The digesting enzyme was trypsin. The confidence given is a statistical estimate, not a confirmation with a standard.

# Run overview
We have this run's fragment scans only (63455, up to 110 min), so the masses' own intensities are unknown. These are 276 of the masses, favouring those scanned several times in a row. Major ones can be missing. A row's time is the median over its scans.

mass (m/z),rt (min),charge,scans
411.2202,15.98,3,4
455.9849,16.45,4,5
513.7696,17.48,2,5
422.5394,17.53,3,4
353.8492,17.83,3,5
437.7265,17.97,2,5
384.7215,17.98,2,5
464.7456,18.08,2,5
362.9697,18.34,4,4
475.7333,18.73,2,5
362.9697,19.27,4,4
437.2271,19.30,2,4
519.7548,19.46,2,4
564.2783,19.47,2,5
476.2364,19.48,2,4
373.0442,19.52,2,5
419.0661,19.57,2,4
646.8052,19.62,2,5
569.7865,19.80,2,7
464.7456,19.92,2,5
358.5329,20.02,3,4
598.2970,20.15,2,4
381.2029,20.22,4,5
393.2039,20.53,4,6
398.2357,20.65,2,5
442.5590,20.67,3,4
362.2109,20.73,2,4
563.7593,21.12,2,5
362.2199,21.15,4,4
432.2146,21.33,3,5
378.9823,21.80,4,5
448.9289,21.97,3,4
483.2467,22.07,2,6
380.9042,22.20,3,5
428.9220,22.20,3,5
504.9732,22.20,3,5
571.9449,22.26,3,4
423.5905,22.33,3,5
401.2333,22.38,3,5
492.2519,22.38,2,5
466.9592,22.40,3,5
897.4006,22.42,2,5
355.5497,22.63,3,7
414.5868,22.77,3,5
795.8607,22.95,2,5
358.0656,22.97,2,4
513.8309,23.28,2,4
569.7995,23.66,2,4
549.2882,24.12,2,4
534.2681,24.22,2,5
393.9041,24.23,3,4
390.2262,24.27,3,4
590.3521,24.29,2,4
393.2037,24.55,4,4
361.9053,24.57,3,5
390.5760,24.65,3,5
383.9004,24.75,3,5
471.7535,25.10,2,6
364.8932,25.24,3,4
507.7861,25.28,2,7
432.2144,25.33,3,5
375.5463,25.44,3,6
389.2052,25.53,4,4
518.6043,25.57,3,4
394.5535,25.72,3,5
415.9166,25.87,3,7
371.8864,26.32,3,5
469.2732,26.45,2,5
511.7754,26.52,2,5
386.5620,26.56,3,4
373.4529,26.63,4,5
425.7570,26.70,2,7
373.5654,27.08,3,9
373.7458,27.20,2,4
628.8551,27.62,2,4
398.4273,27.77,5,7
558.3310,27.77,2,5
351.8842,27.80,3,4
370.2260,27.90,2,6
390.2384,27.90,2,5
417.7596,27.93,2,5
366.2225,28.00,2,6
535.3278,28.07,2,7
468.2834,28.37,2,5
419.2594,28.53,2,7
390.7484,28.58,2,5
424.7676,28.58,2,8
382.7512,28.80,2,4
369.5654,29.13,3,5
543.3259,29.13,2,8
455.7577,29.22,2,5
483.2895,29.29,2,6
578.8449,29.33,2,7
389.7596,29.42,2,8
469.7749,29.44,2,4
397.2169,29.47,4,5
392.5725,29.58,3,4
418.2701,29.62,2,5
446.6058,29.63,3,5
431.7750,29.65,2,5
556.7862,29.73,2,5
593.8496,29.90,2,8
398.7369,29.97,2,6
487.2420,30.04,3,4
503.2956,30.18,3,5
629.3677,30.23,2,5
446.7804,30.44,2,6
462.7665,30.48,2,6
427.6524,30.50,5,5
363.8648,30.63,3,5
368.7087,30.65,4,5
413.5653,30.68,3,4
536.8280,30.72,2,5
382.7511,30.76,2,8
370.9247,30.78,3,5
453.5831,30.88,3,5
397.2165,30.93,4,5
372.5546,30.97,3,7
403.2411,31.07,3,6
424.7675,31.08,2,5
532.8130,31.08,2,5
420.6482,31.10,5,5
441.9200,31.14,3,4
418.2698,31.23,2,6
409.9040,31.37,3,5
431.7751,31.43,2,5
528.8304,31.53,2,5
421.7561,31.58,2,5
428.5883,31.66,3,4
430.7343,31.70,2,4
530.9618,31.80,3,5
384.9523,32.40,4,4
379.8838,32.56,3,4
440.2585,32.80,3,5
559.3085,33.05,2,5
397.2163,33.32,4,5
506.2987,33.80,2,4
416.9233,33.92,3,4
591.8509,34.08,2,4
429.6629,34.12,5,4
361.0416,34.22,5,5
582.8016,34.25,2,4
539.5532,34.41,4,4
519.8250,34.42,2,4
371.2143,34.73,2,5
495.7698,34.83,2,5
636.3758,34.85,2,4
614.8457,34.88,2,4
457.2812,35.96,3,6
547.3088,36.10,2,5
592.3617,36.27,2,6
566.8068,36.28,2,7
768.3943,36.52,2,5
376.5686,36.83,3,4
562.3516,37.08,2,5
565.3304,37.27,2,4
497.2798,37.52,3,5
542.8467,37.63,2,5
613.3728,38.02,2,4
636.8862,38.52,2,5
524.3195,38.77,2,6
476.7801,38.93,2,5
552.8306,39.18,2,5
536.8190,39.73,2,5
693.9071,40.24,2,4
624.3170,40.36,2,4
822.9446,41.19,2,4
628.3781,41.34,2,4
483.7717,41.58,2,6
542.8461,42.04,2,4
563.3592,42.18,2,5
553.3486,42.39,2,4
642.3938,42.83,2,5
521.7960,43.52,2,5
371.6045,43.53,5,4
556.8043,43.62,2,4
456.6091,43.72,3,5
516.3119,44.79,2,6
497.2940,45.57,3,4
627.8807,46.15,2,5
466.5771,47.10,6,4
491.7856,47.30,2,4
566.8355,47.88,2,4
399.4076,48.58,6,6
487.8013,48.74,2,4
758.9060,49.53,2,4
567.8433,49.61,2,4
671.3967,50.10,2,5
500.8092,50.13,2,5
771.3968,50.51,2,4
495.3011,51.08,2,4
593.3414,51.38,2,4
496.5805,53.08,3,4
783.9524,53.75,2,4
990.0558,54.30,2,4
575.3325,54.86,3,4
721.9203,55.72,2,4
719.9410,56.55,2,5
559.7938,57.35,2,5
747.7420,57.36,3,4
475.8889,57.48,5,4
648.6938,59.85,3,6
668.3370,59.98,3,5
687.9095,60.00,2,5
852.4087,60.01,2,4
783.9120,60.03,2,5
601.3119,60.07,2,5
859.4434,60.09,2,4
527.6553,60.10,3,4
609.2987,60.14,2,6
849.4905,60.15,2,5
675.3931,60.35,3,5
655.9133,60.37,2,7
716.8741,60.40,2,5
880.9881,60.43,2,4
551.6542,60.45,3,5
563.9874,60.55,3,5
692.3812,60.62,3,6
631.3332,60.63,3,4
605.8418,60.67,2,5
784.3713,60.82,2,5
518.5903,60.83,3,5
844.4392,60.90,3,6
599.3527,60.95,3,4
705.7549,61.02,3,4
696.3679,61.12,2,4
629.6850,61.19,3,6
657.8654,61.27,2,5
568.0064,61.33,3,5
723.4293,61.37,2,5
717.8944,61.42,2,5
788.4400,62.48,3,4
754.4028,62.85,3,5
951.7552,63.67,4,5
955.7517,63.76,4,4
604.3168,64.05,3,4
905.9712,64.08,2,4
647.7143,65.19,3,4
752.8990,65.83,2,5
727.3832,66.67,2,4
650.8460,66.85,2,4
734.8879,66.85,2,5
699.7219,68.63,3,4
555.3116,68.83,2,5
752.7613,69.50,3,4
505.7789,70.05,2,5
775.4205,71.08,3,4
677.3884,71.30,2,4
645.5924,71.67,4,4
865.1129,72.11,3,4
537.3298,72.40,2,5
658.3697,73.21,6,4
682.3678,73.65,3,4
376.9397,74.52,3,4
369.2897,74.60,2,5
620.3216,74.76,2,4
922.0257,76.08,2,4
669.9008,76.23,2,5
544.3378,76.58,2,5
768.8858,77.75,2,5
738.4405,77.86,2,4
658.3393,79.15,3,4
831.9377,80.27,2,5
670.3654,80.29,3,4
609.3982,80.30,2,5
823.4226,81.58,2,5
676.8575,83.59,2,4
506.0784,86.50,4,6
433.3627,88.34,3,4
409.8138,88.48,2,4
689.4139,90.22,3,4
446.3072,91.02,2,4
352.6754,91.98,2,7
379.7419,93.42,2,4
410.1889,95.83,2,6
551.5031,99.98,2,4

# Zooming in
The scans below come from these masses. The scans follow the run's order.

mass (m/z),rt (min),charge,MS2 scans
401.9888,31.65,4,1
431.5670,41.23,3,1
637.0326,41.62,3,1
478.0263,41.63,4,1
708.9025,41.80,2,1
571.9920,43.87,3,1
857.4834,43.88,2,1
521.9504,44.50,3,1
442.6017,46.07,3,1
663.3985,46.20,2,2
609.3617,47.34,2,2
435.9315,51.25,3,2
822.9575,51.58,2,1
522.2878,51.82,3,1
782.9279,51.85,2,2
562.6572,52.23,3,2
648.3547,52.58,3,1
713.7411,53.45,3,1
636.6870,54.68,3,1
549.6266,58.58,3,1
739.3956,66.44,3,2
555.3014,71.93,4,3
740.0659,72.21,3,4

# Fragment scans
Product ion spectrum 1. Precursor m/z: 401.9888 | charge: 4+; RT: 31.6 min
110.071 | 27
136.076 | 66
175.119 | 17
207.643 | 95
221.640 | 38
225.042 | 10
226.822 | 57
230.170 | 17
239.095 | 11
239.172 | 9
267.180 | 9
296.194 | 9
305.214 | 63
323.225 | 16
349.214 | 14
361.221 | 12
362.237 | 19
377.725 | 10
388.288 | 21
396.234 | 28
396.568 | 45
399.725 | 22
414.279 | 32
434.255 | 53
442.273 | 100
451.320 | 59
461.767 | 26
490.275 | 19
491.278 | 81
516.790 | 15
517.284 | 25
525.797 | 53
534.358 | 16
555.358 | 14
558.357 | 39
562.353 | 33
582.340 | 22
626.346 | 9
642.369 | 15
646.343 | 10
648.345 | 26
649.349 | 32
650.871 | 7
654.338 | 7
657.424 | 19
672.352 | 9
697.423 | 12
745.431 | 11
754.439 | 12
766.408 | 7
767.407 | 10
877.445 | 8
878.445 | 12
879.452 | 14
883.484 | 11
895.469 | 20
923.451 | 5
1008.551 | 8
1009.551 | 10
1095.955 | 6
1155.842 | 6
Matched peaks: 175.119 = y1 +R, 226.822 = y3^3+ +AK[+304.2071], 461.767 = y5^2+ +DE, 525.797 = y6^2+ +Q, 582.340 = y7^2+ +L, 442.273 = b1 +[+304.2071]-H, 221.640 = b1^2+, 555.358 = b2 +L, 399.725 = b4^2+ +QD, 516.790 = y6-H2O^2+, 517.284 = y6-NH3^2+, 414.279 = a1, 110.071 = imm. H, 305.214 = cleaved tag
Proposed sequence: [+304.2071]-HLQDEAK[+304.2071]R
Probability: 0.98

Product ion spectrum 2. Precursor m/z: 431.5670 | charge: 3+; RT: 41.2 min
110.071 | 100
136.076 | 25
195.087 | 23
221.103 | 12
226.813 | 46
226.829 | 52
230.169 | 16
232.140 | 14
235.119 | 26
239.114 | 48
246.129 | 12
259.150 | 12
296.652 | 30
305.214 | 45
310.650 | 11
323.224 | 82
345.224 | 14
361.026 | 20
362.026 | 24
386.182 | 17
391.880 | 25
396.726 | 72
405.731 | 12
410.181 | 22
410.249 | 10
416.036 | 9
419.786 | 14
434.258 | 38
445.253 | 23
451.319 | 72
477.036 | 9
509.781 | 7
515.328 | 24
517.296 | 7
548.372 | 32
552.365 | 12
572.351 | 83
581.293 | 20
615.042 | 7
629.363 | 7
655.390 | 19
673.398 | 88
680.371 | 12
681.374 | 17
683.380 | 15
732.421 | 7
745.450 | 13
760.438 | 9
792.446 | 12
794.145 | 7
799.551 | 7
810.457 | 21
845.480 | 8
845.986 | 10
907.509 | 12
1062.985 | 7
Matched peaks: 232.140 = y2 +GR, 345.224 = y3 +L, 515.328 = y5 +GL, 572.351 = y6 +G, 673.398 = y7 +T, 810.457 = y8 +H, 405.731 = y8^2+, 907.509 = y9 +P, 239.114 = b2 +TH, 386.182 = b3 +F, 310.650 = b5^2+ +PH, 655.390 = y7-H2O, 792.446 = y8-H2O, 396.726 = y8-H2O^2+, 445.253 = y9-H2O^2+, 221.103 = b2-H2O, 235.119 = PH internal, 110.071 = imm. H
Proposed sequence: THFPHTGGLLGR
Probability: 0.99

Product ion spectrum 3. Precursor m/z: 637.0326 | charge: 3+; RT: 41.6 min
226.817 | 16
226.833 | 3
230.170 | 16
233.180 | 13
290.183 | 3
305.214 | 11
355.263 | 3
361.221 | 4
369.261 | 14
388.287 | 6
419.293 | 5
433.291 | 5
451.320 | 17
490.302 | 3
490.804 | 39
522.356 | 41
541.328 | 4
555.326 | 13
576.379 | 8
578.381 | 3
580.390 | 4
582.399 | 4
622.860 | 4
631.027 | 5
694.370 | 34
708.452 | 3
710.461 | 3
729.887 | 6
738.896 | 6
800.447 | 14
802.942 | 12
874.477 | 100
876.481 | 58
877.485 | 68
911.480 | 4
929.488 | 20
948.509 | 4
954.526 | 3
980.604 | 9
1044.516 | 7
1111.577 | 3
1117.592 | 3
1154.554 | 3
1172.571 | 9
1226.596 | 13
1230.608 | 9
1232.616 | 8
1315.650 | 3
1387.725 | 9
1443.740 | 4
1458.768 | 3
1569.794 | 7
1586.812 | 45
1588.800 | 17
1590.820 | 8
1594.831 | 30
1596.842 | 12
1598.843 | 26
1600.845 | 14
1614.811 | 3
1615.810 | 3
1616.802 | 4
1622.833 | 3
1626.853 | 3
Matched peaks: 451.320 = y1 +K[+304.2071], 522.356 = y2 +A, 800.447 = y4 +YD, 929.488 = y5 +E, 1044.516 = y6 +D, 1172.571 = y7 +Q, 369.261 = b1^2+ +[+304.2071]-K[+304.2071], 433.291 = b2^2+ +Q, 980.604 = b3 +D, 490.804 = b3^2+, 555.326 = b4^2+ +E, 1387.725 = b6 +YD, 694.370 = b6^2+, 1458.768 = b7 +A, 729.887 = b7^2+, 911.480 = y5-H2O, 1154.554 = y7-H2O, 631.027 = parent-H2O^3+, 305.214 = cleaved tag
Proposed sequence: [+304.2071]-K[+304.2071]QDEYDAK[+304.2071]
Probability: 0.99

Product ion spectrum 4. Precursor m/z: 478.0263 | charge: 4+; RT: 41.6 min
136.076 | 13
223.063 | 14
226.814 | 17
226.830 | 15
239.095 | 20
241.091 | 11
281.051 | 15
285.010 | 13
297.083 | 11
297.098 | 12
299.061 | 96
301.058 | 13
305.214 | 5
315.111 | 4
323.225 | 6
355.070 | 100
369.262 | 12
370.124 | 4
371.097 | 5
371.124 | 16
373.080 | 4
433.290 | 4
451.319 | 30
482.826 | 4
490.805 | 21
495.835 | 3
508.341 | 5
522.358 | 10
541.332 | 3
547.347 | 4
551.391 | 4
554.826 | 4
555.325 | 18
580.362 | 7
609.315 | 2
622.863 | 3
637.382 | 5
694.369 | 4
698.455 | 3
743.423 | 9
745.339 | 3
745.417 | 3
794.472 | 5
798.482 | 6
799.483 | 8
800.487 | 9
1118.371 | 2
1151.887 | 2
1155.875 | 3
The same neutral mass as scan 3, in a different charge state and at about the same time. Shared peaks include scan 3's b1^2+, b2^2+, b3^2+, b4^2+, b6^2+, y1 and y2.
Matched peaks: 451.319 = y1 +K[+304.2071], 522.358 = y2 +A, 637.382 = y3 +D, 369.262 = b1^2+ +[+304.2071]-K[+304.2071], 433.290 = b2^2+ +Q, 490.805 = b3^2+ +D, 555.325 = b4^2+ +E, 694.369 = b6^2+ +YD, 136.076 = imm. Y, 305.214 = cleaved tag
Proposed sequence: [+304.2071]-K[+304.2071]QDEYDAK[+304.2071]
Probability: 0.99

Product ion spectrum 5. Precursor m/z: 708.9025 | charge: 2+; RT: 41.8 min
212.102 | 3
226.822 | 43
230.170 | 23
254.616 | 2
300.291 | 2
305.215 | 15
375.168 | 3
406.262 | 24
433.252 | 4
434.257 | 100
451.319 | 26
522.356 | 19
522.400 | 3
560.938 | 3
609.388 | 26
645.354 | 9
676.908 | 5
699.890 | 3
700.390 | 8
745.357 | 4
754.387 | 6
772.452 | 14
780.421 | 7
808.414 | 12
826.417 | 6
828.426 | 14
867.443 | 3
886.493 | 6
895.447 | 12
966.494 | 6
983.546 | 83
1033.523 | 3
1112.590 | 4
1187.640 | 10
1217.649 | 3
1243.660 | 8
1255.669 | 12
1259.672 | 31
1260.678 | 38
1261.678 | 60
Matched peaks: 451.319 = y1 +K[+304.2071], 522.356 = y2 +A, 609.388 = y3 +S, 772.452 = y4 +Y, 886.493 = y5 +N, 983.546 = y6 +P, 434.257 = b1 +[+304.2071]-E, 645.354 = b3 +PN, 808.414 = b4 +Y, 895.447 = b5 +S, 406.262 = a1, 780.421 = a4, 699.890 = parent-H2O^2+, 700.390 = parent-NH3^2+, 212.102 = PN internal, 375.168 = PNY internal, 305.215 = cleaved tag
Proposed sequence: [+304.2071]-EPNYSAK[+304.2071]
Probability: 0.99

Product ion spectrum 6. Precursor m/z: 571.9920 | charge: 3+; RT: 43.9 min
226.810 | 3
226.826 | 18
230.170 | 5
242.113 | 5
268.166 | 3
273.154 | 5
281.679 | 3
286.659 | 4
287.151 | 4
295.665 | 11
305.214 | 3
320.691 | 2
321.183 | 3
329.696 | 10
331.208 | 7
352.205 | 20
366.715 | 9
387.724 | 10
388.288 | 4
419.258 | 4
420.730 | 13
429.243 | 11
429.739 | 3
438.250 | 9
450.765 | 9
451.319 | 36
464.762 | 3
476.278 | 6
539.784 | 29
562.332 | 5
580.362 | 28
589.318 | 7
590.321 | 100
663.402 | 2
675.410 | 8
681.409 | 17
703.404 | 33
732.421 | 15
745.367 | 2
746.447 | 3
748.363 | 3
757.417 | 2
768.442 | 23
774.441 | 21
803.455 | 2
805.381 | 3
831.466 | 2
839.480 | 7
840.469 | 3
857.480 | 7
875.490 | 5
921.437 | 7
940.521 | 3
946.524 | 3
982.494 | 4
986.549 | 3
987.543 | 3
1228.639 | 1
Matched peaks: 451.319 = y1 +K[+304.2071], 580.362 = y2 +E, 681.409 = y3 +T, 768.442 = y4 +S, 839.480 = y5 +A, 940.521 = y6 +T, 419.258 = b1 +[+304.2071]-N, 476.278 = b2 +G, 590.321 = b3 +N, 703.404 = b4 +L, 774.441 = b5 +A, 875.490 = b6 +T, 946.524 = b7 +A, 281.679 = y2-H2O^2+, 663.402 = y3-H2O, 757.417 = b5-NH3, 857.480 = b6-H2O, 562.332 = a3, 675.410 = a4, 746.447 = a5, 305.214 = cleaved tag
Proposed sequence: [+304.2071]-NGNLATASTEK[+304.2071]
Probability: 0.99

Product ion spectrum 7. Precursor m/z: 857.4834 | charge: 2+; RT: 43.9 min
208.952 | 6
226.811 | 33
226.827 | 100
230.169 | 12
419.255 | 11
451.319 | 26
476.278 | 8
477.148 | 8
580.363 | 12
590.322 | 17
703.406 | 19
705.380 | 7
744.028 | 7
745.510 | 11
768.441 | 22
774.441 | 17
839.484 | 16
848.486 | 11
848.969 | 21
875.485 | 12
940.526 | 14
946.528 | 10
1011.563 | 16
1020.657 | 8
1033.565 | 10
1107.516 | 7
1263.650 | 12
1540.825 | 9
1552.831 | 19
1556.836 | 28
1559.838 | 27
The same neutral mass as scan 6, at another charge and at about the same time. Shared peaks include scan 6's b5, b6, b7, y1, y2, y4, y5 and y6.
Matched peaks: 451.319 = y1 +K[+304.2071], 580.363 = y2 +E, 768.441 = y4 +ST, 839.484 = y5 +A, 940.526 = y6 +T, 1011.563 = y7 +A, 419.255 = b1 +[+304.2071]-N, 476.278 = b2 +G, 590.322 = b3 +N, 703.406 = b4 +L, 774.441 = b5 +A, 875.485 = b6 +T, 946.528 = b7 +A, 1033.565 = b8 +S, 1263.650 = b10 +TE, 848.486 = parent-H2O^2+, 848.969 = parent-NH3^2+
Proposed sequence: [+304.2071]-NGNLATASTEK[+304.2071]
Probability: 0.99

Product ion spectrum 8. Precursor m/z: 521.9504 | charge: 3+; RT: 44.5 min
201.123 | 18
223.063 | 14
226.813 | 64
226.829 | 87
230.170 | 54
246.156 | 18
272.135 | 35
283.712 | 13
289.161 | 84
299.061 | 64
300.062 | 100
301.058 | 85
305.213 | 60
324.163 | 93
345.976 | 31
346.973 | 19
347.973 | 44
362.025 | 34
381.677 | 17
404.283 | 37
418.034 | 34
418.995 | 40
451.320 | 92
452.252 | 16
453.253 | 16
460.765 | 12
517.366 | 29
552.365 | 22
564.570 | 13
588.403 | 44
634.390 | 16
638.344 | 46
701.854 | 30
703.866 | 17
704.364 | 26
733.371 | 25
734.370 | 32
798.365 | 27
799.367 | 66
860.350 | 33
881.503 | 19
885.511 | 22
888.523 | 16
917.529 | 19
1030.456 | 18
Matched peaks: 289.161 = y2 +NR, 324.163 = y5^2+ +SRD, 381.677 = y6^2+ +D, 404.283 = b1 +[+304.2071]-V, 517.366 = b2 +L, 588.403 = b3 +A, 917.529 = b6 +VDD, 638.344 = b9^2+ +SRD, 272.135 = y2-NH3, 860.350 = y7-NH3, 1030.456 = y9-NH3, 305.213 = cleaved tag
Proposed sequence: [+304.2071]-VLAVDDSRDNR
Probability: 0.85

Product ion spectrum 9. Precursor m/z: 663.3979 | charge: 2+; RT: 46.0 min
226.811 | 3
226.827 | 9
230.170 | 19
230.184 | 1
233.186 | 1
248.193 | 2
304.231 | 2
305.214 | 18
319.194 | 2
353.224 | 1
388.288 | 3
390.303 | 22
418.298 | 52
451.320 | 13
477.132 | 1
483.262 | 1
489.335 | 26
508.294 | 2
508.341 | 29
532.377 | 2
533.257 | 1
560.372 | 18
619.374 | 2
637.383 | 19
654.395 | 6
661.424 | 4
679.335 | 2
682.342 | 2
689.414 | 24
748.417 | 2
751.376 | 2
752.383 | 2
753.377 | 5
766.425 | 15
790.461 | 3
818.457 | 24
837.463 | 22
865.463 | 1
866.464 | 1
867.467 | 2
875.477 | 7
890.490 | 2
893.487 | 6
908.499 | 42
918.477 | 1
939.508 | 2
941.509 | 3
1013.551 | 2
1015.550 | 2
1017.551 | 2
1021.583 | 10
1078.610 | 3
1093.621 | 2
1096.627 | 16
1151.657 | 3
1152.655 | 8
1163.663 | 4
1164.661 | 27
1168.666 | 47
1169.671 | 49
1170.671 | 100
Matched peaks: 451.320 = y1 +K[+304.2071], 508.341 = y2 +G, 637.383 = y3 +E, 766.425 = y4 +E, 837.463 = y5 +A, 908.499 = y6 +A, 418.298 = b1 +[+304.2071]-I, 489.335 = b2 +A, 560.372 = b3 +A, 689.414 = b4 +E, 818.457 = b5 +E, 875.477 = b6 +G, 619.374 = y3-H2O, 748.417 = y4-H2O, 890.490 = y6-H2O, 390.303 = a1, 532.377 = a3, 661.424 = a4, 790.461 = a5, 654.395 = parent-H2O^2+, 305.214 = cleaved tag
Proposed sequence: [+304.2071]-IAAEEGK[+304.2071]
Probability: 0.99

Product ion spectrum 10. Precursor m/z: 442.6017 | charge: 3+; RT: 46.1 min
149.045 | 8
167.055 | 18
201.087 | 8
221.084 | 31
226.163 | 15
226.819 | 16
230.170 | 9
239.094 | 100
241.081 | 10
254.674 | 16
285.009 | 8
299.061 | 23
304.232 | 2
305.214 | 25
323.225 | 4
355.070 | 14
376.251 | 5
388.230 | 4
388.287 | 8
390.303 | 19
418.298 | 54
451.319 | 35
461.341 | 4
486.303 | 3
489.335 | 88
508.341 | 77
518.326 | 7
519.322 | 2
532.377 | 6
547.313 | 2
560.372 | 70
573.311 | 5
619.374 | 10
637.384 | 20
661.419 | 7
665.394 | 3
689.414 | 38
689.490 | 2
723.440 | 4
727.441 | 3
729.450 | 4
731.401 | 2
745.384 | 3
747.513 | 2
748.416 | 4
The same neutral mass as scan 9, at another charge and at about the same time. Shared peaks include scan 9's b1, b2, b3, b4, y1, y2 and y3.
Matched peaks: 451.319 = y1 +K[+304.2071], 226.163 = y1^2+, 508.341 = y2 +G, 254.674 = y2^2+, 637.384 = y3 +E, 418.298 = b1 +[+304.2071]-I, 489.335 = b2 +A, 560.372 = b3 +A, 689.414 = b4 +E, 619.374 = y3-H2O, 748.416 = y4-H2O, 390.303 = a1, 461.341 = a2, 532.377 = a3, 661.419 = a4, 201.087 = AE internal, 305.214 = cleaved tag
Proposed sequence: [+304.2071]-IAAEEGK[+304.2071]
Probability: 0.95

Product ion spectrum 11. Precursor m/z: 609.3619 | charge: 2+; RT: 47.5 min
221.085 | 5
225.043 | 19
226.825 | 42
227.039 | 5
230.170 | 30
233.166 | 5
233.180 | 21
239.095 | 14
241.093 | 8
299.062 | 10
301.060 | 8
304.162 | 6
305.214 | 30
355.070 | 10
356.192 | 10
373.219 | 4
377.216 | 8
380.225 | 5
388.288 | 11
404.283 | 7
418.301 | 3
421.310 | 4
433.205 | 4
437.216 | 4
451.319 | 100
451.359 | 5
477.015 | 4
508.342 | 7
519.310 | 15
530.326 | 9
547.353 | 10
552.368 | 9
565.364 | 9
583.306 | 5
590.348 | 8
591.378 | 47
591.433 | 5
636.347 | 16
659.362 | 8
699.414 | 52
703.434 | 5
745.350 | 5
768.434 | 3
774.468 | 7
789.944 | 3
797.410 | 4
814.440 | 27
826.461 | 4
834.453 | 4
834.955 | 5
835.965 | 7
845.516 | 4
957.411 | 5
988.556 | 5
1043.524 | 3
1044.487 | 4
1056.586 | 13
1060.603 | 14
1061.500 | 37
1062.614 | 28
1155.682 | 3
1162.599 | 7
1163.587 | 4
Matched peaks: 373.219 = y3 +PTR, 699.414 = y7, 814.440 = y8 +N[+0.9840], 404.283 = b1 +[+304.2071]-V, 519.310 = b2 +N[+0.9840], 590.348 = b3 +A, 703.434 = b4 +I, 774.468 = b5 +A, 356.192 = y3-NH3, 797.410 = y8-NH3, 305.214 = cleaved tag
Proposed sequence: [+304.2071]-VN[+0.9840]AIAAPTR
Probability: 0.99

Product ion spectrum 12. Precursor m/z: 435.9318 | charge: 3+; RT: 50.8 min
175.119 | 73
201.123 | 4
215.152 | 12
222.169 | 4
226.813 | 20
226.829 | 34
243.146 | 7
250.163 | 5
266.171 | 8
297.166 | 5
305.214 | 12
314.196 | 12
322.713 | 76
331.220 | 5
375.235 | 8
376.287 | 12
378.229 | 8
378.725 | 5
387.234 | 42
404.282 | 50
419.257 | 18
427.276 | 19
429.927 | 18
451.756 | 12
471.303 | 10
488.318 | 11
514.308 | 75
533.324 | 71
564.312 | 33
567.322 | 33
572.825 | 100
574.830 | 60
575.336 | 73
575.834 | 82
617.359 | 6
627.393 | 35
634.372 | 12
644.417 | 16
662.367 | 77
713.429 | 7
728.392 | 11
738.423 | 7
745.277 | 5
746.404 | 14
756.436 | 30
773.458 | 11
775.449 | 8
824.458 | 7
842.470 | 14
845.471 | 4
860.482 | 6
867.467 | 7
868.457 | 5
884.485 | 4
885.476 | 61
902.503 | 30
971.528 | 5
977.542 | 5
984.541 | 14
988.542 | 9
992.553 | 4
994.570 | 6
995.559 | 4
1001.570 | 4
Matched peaks: 175.119 = y1 +R, 331.220 = y2 +R, 266.171 = y4^2+ +SL, 644.417 = y5 +L, 322.713 = y5^2+, 773.458 = y6 +E, 387.234 = y6^2+, 902.503 = y7 +E, 451.756 = y7^2+, 404.282 = b1 +[+304.2071]-V, 533.324 = b2 +E, 662.367 = b3 +E, 775.449 = b4 +L, 314.196 = y2-NH3, 427.276 = y3-NH3, 514.308 = y4-NH3, 627.393 = y5-NH3, 756.436 = y6-NH3, 378.229 = y6-H2O^2+, 378.725 = y6-NH3^2+, 884.485 = y7-H2O, 885.476 = y7-NH3, 376.287 = a1, 634.372 = a3, 429.927 = parent-H2O^3+, 201.123 = LS internal, 305.214 = cleaved tag
Proposed sequence: [+304.2071]-VEELSLRR
Probability: 0.99

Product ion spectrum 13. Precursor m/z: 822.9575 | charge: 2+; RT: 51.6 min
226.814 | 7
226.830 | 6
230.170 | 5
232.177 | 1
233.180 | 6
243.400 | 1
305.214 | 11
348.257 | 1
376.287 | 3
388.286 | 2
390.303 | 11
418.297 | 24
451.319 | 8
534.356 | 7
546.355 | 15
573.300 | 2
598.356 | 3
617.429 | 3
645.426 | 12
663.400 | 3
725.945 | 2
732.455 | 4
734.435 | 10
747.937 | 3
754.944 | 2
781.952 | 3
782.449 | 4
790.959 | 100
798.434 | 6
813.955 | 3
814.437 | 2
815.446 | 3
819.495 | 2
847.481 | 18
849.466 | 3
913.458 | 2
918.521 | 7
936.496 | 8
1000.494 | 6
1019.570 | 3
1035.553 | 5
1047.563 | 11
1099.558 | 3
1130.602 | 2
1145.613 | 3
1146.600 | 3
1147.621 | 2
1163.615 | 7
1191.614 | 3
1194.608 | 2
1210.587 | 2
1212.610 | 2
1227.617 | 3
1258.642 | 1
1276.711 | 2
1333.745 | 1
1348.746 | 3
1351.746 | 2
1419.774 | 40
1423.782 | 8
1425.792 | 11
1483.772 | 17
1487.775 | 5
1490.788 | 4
Matched peaks: 451.319 = y1 +K[+304.2071], 598.356 = y2 +M[+15.9949], 798.434 = y4 +AE, 913.458 = y5 +D, 1000.494 = y6 +S, 1099.558 = y7 +V, 1227.617 = y8 +Q, 418.297 = b1 +[+304.2071]-I, 546.355 = b2 +Q, 645.426 = b3 +V, 732.455 = b4 +S, 847.481 = b5 +D, 918.521 = b6 +A, 1047.563 = b7 +E, 1194.608 = b8 +M[+15.9949], 534.356 = y2-CH4SO, 663.400 = y3-CH4SO, 734.435 = y4-CH4SO, 849.466 = y5-CH4SO, 936.496 = y6-CH4SO, 1163.615 = y8-CH4SO, 1210.587 = y8-NH3, 1130.602 = b8-CH4SO, 390.303 = a1, 617.429 = a3, 1019.570 = a7, 790.959 = parent-CH4SO^2+, 813.955 = parent-H2O^2+, 814.437 = parent-NH3^2+, 305.214 = cleaved tag
Proposed sequence: [+304.2071]-IQVSDAEM[+15.9949]K[+304.2071]
Probability: 0.99

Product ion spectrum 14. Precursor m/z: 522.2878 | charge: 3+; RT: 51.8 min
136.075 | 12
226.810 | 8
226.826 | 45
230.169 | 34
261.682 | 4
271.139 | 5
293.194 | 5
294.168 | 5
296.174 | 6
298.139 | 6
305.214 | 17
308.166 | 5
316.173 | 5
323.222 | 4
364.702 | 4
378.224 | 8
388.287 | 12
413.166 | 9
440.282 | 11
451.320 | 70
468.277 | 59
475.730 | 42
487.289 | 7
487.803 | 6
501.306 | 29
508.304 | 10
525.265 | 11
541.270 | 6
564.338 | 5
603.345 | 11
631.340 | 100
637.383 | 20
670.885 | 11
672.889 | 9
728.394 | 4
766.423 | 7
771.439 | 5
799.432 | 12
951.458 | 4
Matched peaks: 451.320 = y1 +K[+304.2071], 261.682 = y2^2+ +A, 637.383 = y3 +D, 766.423 = y4 +E, 468.277 = b1 +[+304.2071]-Y, 631.340 = b2 +Y, 728.394 = b3 +P, 799.432 = b4 +A, 440.282 = a1, 603.345 = a2, 771.439 = a4, 298.139 = PAE internal, 413.166 = PAED internal, 136.075 = imm. Y, 305.214 = cleaved tag
Proposed sequence: [+304.2071]-YYPAEDAK[+304.2071]
Probability: 0.99

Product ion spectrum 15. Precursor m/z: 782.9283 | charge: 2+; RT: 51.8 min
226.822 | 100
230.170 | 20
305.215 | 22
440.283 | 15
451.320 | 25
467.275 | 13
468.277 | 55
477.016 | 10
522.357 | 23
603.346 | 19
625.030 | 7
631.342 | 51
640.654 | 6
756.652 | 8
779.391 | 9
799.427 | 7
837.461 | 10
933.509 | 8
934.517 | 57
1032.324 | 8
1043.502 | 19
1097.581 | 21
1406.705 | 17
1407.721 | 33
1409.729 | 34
Same neutral mass as scan 14, in a different charge state and at about the same time. Recurring here: scan 14's b1, b2, b4 and y1.
Matched peaks: 451.320 = y1 +K[+304.2071], 522.357 = y2 +A, 837.461 = y5 +AED, 934.517 = y6 +P, 1097.581 = y7 +Y, 468.277 = b1 +[+304.2071]-Y, 631.342 = b2 +Y, 799.427 = b4 +PA, 1043.502 = b6 +ED, 440.283 = a1, 603.346 = a2, 305.215 = cleaved tag
Proposed sequence: [+304.2071]-YYPAEDAK[+304.2071]
Probability: 0.99

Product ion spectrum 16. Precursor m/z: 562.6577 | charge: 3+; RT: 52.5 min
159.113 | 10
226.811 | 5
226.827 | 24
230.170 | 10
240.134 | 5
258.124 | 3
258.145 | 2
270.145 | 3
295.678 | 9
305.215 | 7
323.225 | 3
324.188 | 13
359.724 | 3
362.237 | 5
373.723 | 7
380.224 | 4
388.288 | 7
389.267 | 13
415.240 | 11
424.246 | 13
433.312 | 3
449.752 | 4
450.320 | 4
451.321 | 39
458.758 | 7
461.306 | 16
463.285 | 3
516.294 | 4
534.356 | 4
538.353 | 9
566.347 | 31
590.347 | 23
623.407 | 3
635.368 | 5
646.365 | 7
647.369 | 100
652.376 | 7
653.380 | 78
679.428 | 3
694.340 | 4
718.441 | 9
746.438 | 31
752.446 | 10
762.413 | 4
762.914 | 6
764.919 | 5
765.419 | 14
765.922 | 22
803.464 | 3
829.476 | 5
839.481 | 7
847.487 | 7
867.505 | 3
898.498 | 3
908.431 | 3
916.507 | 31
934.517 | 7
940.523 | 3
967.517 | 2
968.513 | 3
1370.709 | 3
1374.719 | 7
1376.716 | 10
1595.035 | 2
Matched peaks: 451.321 = y1 +K[+304.2071], 566.347 = y2 +D, 653.380 = y3 +S, 752.446 = y4 +V, 839.481 = y5 +S, 940.523 = y6 +T, 362.237 = b1 +[+304.2071]-G, 461.306 = b2 +V, 590.347 = b3 +E, 647.369 = b4 +G, 746.438 = b5 +V, 847.487 = b6 +T, 934.517 = b7 +S, 635.368 = y3-H2O, 829.476 = b6-H2O, 916.507 = b7-H2O, 433.312 = a2, 718.441 = a5, 240.134 = GVT-H2O internal, 258.145 = GVT internal, 305.215 = cleaved tag
Proposed sequence: [+304.2071]-GVEGVTSVSDK[+304.2071]
Probability: 0.99

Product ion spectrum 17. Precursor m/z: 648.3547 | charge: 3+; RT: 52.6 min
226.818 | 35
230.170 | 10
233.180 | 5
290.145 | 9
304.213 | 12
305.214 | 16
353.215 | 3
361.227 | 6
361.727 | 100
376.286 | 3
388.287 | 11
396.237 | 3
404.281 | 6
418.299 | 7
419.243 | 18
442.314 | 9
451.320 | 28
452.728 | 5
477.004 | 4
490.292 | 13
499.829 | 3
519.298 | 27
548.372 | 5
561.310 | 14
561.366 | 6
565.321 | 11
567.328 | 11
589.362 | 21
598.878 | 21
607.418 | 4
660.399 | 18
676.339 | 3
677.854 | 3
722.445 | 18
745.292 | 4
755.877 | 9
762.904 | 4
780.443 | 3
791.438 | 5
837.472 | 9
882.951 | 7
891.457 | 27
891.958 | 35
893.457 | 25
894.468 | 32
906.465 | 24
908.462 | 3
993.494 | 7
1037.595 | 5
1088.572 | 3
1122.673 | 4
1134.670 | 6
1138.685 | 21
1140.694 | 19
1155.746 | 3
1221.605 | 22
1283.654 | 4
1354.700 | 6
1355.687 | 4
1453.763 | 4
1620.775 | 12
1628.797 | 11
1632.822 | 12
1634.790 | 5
Matched peaks: 451.320 = y1 +K[+304.2071], 607.418 = y2 +R, 304.213 = y2^2+, 722.445 = y3 +D, 361.727 = y3^2+, 837.472 = y4 +N[+0.9840], 419.243 = y4^2+, 1037.595 = y6 +SL, 519.298 = y6^2+, 1283.654 = y8 +MD, 1354.700 = y9 +A, 677.854 = y9^2+, 1453.763 = y10 +V, 762.904 = y11^2+ +A, 490.292 = b2 +[+304.2071]-NA, 589.362 = b3 +V, 660.399 = b4 +A, 791.438 = b5 +M, 906.465 = b6 +D, 993.494 = b7 +S, 1221.605 = b9 +LN[+0.9840], 353.215 = y3-NH3^2+, 1088.572 = b8-H2O, 561.366 = a3, 305.214 = cleaved tag
Proposed sequence: [+304.2071]-NAVAMDSLN[+0.9840]DRK[+304.2071]
Probability: 0.99

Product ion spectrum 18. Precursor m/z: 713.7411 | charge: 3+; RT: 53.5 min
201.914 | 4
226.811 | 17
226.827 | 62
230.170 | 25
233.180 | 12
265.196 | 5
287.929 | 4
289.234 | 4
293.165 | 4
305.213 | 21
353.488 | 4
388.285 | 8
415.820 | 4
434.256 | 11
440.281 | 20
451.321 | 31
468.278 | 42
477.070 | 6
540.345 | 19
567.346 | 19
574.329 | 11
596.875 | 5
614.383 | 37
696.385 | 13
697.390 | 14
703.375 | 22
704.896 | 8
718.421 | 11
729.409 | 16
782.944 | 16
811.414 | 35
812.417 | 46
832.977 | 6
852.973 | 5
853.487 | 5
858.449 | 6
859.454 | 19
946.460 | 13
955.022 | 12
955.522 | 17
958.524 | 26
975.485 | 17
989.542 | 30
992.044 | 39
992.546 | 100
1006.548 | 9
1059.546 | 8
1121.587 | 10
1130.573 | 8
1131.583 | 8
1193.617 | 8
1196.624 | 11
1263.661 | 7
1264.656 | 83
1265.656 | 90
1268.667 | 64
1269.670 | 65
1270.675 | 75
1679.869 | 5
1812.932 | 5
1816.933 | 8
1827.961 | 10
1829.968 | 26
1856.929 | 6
Matched peaks: 574.329 = y5, 703.375 = y6 +E, 946.460 = y9 +GAD, 1059.546 = y10 +L, 1130.573 = y11 +A, 852.973 = y14^2+ +AAK[+304.2071], 434.256 = b1 +[+304.2071]-E, 540.345 = b5^2+, 596.875 = b6^2+ +L, 718.421 = b9^2+ +GAD, 782.944 = b10^2+ +E, 305.213 = cleaved tag, 1131.583 = y11 M+1
Proposed sequence: [+304.2071]-EAAK[+304.2071]ALGADEVVNSR with an M+1 precursor
Probability: 0.80

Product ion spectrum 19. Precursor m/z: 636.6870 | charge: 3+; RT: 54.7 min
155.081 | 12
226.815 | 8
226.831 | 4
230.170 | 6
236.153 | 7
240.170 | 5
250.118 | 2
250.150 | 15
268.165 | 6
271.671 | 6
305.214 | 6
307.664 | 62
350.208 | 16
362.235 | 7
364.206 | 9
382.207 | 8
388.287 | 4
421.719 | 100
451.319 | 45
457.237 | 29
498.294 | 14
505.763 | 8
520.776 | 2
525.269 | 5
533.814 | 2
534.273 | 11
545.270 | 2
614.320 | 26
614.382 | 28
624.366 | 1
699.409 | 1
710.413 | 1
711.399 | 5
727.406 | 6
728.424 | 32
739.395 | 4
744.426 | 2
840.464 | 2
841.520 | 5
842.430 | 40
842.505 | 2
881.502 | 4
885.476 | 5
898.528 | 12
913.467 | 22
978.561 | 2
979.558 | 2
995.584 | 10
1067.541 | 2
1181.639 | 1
Matched peaks: 451.319 = y1 +K[+304.2071], 614.382 = y2 +Y, 728.424 = y3 +N, 898.528 = y5 +GL, 995.584 = y6 +P, 498.294 = y6^2+, 533.814 = y7^2+ +A, 1181.639 = y8 +D, 362.235 = b1 +[+304.2071]-G, 250.150 = b2^2+ +H, 614.320 = b3 +D, 307.664 = b3^2+, 727.406 = b4 +I, 364.206 = b4^2+, 842.430 = b5 +D, 421.719 = b5^2+, 913.467 = b6 +A, 457.237 = b6^2+, 505.763 = b7^2+ +P, 1067.541 = b8 +G, 534.273 = b8^2+, 710.413 = y3-H2O, 711.399 = y3-NH3, 881.502 = y5-NH3, 978.561 = y6-NH3, 525.269 = b8-H2O^2+, 699.409 = a4, 885.476 = a6, 155.081 = PG internal, 268.165 = PGL internal, 382.207 = PGLN internal, 545.270 = PGLNY internal, 305.214 = cleaved tag, 979.558 = y6-NH3 M+1
Proposed sequence: [+304.2071]-GHDIDAPGLNYK[+304.2071]
Probability: 0.99

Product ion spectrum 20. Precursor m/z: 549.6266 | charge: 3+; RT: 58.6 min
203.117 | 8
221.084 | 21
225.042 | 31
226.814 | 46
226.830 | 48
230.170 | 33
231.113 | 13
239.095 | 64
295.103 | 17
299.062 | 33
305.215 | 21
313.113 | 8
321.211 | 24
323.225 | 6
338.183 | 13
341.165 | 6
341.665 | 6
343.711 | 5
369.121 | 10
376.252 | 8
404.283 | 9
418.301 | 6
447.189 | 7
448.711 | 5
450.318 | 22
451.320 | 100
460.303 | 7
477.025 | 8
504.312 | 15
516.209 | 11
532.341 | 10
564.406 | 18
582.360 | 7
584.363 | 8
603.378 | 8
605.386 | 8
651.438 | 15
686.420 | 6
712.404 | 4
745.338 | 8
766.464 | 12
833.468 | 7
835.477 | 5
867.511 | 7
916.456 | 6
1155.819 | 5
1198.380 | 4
Matched peaks: none made
Proposed sequence: no confident match

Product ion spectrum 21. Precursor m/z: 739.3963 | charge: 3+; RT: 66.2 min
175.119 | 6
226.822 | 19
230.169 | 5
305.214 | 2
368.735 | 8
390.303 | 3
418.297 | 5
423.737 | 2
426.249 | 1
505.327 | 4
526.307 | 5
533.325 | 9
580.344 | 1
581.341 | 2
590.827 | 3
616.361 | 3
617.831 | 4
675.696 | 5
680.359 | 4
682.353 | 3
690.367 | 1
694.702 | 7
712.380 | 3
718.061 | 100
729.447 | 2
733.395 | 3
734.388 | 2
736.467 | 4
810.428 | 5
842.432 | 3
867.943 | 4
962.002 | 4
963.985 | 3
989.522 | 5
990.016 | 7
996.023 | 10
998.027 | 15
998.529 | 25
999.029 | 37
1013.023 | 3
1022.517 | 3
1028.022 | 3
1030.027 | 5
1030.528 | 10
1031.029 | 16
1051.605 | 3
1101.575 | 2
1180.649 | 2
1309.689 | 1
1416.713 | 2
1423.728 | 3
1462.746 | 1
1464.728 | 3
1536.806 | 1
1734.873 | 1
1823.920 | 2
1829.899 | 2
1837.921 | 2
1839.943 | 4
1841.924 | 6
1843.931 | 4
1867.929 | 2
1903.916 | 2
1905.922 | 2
Matched peaks: 175.119 = y1 +R, 736.467 = y3 +K[+304.2071]E, 368.735 = y3^2+, 426.249 = y4^2+ +D, 1051.605 = y6 +LS, 526.307 = y6^2+, 1180.649 = y7 +E, 590.827 = y7^2+, 1309.689 = y8 +E, 1423.728 = y9 +N, 1536.806 = y10 +L, 842.432 = y11^2+ +M[+15.9949], 418.297 = b1 +[+304.2071]-L, 533.325 = b2 +D, 680.359 = b3 +M[+15.9949], 810.428 = y11-CH4SO^2+, 1734.873 = y12-CH4SO, 616.361 = b3-CH4SO, 729.447 = b4-CH4SO, 1101.575 = b7-CH4SO, 1416.713 = b10-CH4SO, 1013.023 = b12-NH3^2+, 390.303 = a1, 505.327 = a2, 718.061 = parent-CH4SO^3+, 733.395 = parent-H2O^3+, 305.214 = cleaved tag
Proposed sequence: [+304.2071]-LDM[+15.9949]LNEELSDK[+304.2071]ER
Probability: 0.99

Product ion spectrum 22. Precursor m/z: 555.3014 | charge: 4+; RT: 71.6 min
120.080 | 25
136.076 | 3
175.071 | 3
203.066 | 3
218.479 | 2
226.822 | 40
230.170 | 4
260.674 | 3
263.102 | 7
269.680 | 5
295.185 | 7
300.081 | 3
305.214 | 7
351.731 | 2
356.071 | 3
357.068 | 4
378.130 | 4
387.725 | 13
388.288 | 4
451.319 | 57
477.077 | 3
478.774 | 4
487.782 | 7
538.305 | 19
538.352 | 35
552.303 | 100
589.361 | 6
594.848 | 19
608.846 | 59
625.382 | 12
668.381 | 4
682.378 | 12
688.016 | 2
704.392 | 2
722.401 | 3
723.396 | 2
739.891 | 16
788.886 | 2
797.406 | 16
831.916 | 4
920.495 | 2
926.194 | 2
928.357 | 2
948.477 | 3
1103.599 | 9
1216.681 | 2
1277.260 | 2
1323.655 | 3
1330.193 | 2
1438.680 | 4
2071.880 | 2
Matched peaks: 451.319 = y1 +K[+304.2071], 538.352 = y2 +S, 269.680 = y2^2+, 625.382 = y3 +S, 387.725 = b4^2+, 487.782 = b6^2+ +LS, 1103.599 = b7 +E, 552.303 = b7^2+, 1216.681 = b8 +I, 608.846 = b8^2+, 682.378 = b9^2+ +F, 739.891 = b10^2+ +D, 797.406 = b11^2+ +D, 260.674 = y2-H2O^2+, 722.401 = y4-H2O, 478.774 = b6-H2O^2+, 788.886 = b11-NH3^2+, 831.916 = b12-H2O^2+, 175.071 = SS internal, 203.066 = DS internal, 263.102 = FD internal, 378.130 = FDD internal, 120.080 = imm. F, 305.214 = cleaved tag
Proposed sequence: [+304.2071]-TRPDLSEIFDDSSK[+304.2071]
Probability: 0.99

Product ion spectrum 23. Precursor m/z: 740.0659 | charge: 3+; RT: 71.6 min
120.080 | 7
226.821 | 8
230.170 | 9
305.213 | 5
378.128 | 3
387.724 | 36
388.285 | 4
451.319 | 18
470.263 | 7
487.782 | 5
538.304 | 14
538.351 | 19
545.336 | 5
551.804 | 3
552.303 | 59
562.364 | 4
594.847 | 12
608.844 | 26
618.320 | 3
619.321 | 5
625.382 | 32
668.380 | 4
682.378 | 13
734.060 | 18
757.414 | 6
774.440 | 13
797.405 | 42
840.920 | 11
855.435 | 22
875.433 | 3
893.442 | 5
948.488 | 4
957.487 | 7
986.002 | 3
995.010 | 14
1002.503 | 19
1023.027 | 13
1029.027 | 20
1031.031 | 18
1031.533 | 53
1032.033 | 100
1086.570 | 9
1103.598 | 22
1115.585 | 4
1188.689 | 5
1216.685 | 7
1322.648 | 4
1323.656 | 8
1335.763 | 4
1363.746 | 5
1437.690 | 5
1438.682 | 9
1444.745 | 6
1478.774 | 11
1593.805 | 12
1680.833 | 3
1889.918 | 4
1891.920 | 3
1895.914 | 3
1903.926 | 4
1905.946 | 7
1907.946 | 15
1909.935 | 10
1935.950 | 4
Same neutral mass as scan 22, at another charge and at about the same time. Shared peaks include scan 22's b7^2+, b8, b8^2+, b9^2+, b11^2+, y1, y2 and y3.
Matched peaks: 451.319 = y1 +K[+304.2071], 538.351 = y2 +S, 625.382 = y3 +S, 855.435 = y5 +DD, 1002.503 = y6 +F, 1115.585 = y7 +I, 1444.745 = y10 +LSE, 562.364 = b2 +[+304.2071]-TR, 774.440 = b4 +PD, 387.724 = b4^2+, 487.782 = b6^2+ +LS, 1103.598 = b7 +E, 552.303 = b7^2+, 1216.685 = b8 +I, 608.844 = b8^2+, 1363.746 = b9 +F, 682.378 = b9^2+, 1478.774 = b10 +D, 1593.805 = b11 +D, 797.405 = b11^2+, 1680.833 = b12 +S, 840.920 = b12^2+, 545.336 = b2-NH3, 757.414 = b4-NH3, 1086.570 = b7-NH3, 875.433 = b13-H2O^2+, 1188.689 = a8, 1335.763 = a9, 734.060 = parent-H2O^3+, 378.128 = FDD internal, 120.080 = imm. F, 305.213 = cleaved tag
Proposed sequence: [+304.2071]-TRPDLSEIFDDSSK[+304.2071]
Probability: 0.99

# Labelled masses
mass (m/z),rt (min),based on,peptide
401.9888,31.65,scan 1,[+304.2071]-HLQDEAK[+304.2071]R
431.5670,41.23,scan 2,THFPHTGGLLGR
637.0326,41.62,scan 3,[+304.2071]-K[+304.2071]QDEYDAK[+304.2071]
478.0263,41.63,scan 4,[+304.2071]-K[+304.2071]QDEYDAK[+304.2071]
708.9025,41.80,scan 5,[+304.2071]-EPNYSAK[+304.2071]
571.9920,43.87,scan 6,[+304.2071]-NGNLATASTEK[+304.2071]
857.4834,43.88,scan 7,[+304.2071]-NGNLATASTEK[+304.2071]
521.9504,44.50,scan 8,[+304.2071]-VLAVDDSRDNR
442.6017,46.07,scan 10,[+304.2071]-IAAEEGK[+304.2071]
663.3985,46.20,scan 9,[+304.2071]-IAAEEGK[+304.2071]
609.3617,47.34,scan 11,[+304.2071]-VN[+0.9840]AIAAPTR
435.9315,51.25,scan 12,[+304.2071]-VEELSLRR
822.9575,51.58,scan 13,[+304.2071]-IQVSDAEM[+15.9949]K[+304.2071]
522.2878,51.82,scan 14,[+304.2071]-YYPAEDAK[+304.2071]
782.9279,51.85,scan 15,[+304.2071]-YYPAEDAK[+304.2071]
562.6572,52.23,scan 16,[+304.2071]-GVEGVTSVSDK[+304.2071]
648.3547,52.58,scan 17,[+304.2071]-NAVAMDSLN[+0.9840]DRK[+304.2071]
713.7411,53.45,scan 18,[+304.2071]-EAAK[+304.2071]ALGADEVVNSR with an M+1 precursor (uncertain)
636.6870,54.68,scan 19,[+304.2071]-GHDIDAPGLNYK[+304.2071]
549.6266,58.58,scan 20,not assigned
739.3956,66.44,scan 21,[+304.2071]-LDM[+15.9949]LNEELSDK[+304.2071]ER
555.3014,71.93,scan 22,[+304.2071]-TRPDLSEIFDDSSK[+304.2071]
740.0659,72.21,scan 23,[+304.2071]-TRPDLSEIFDDSSK[+304.2071]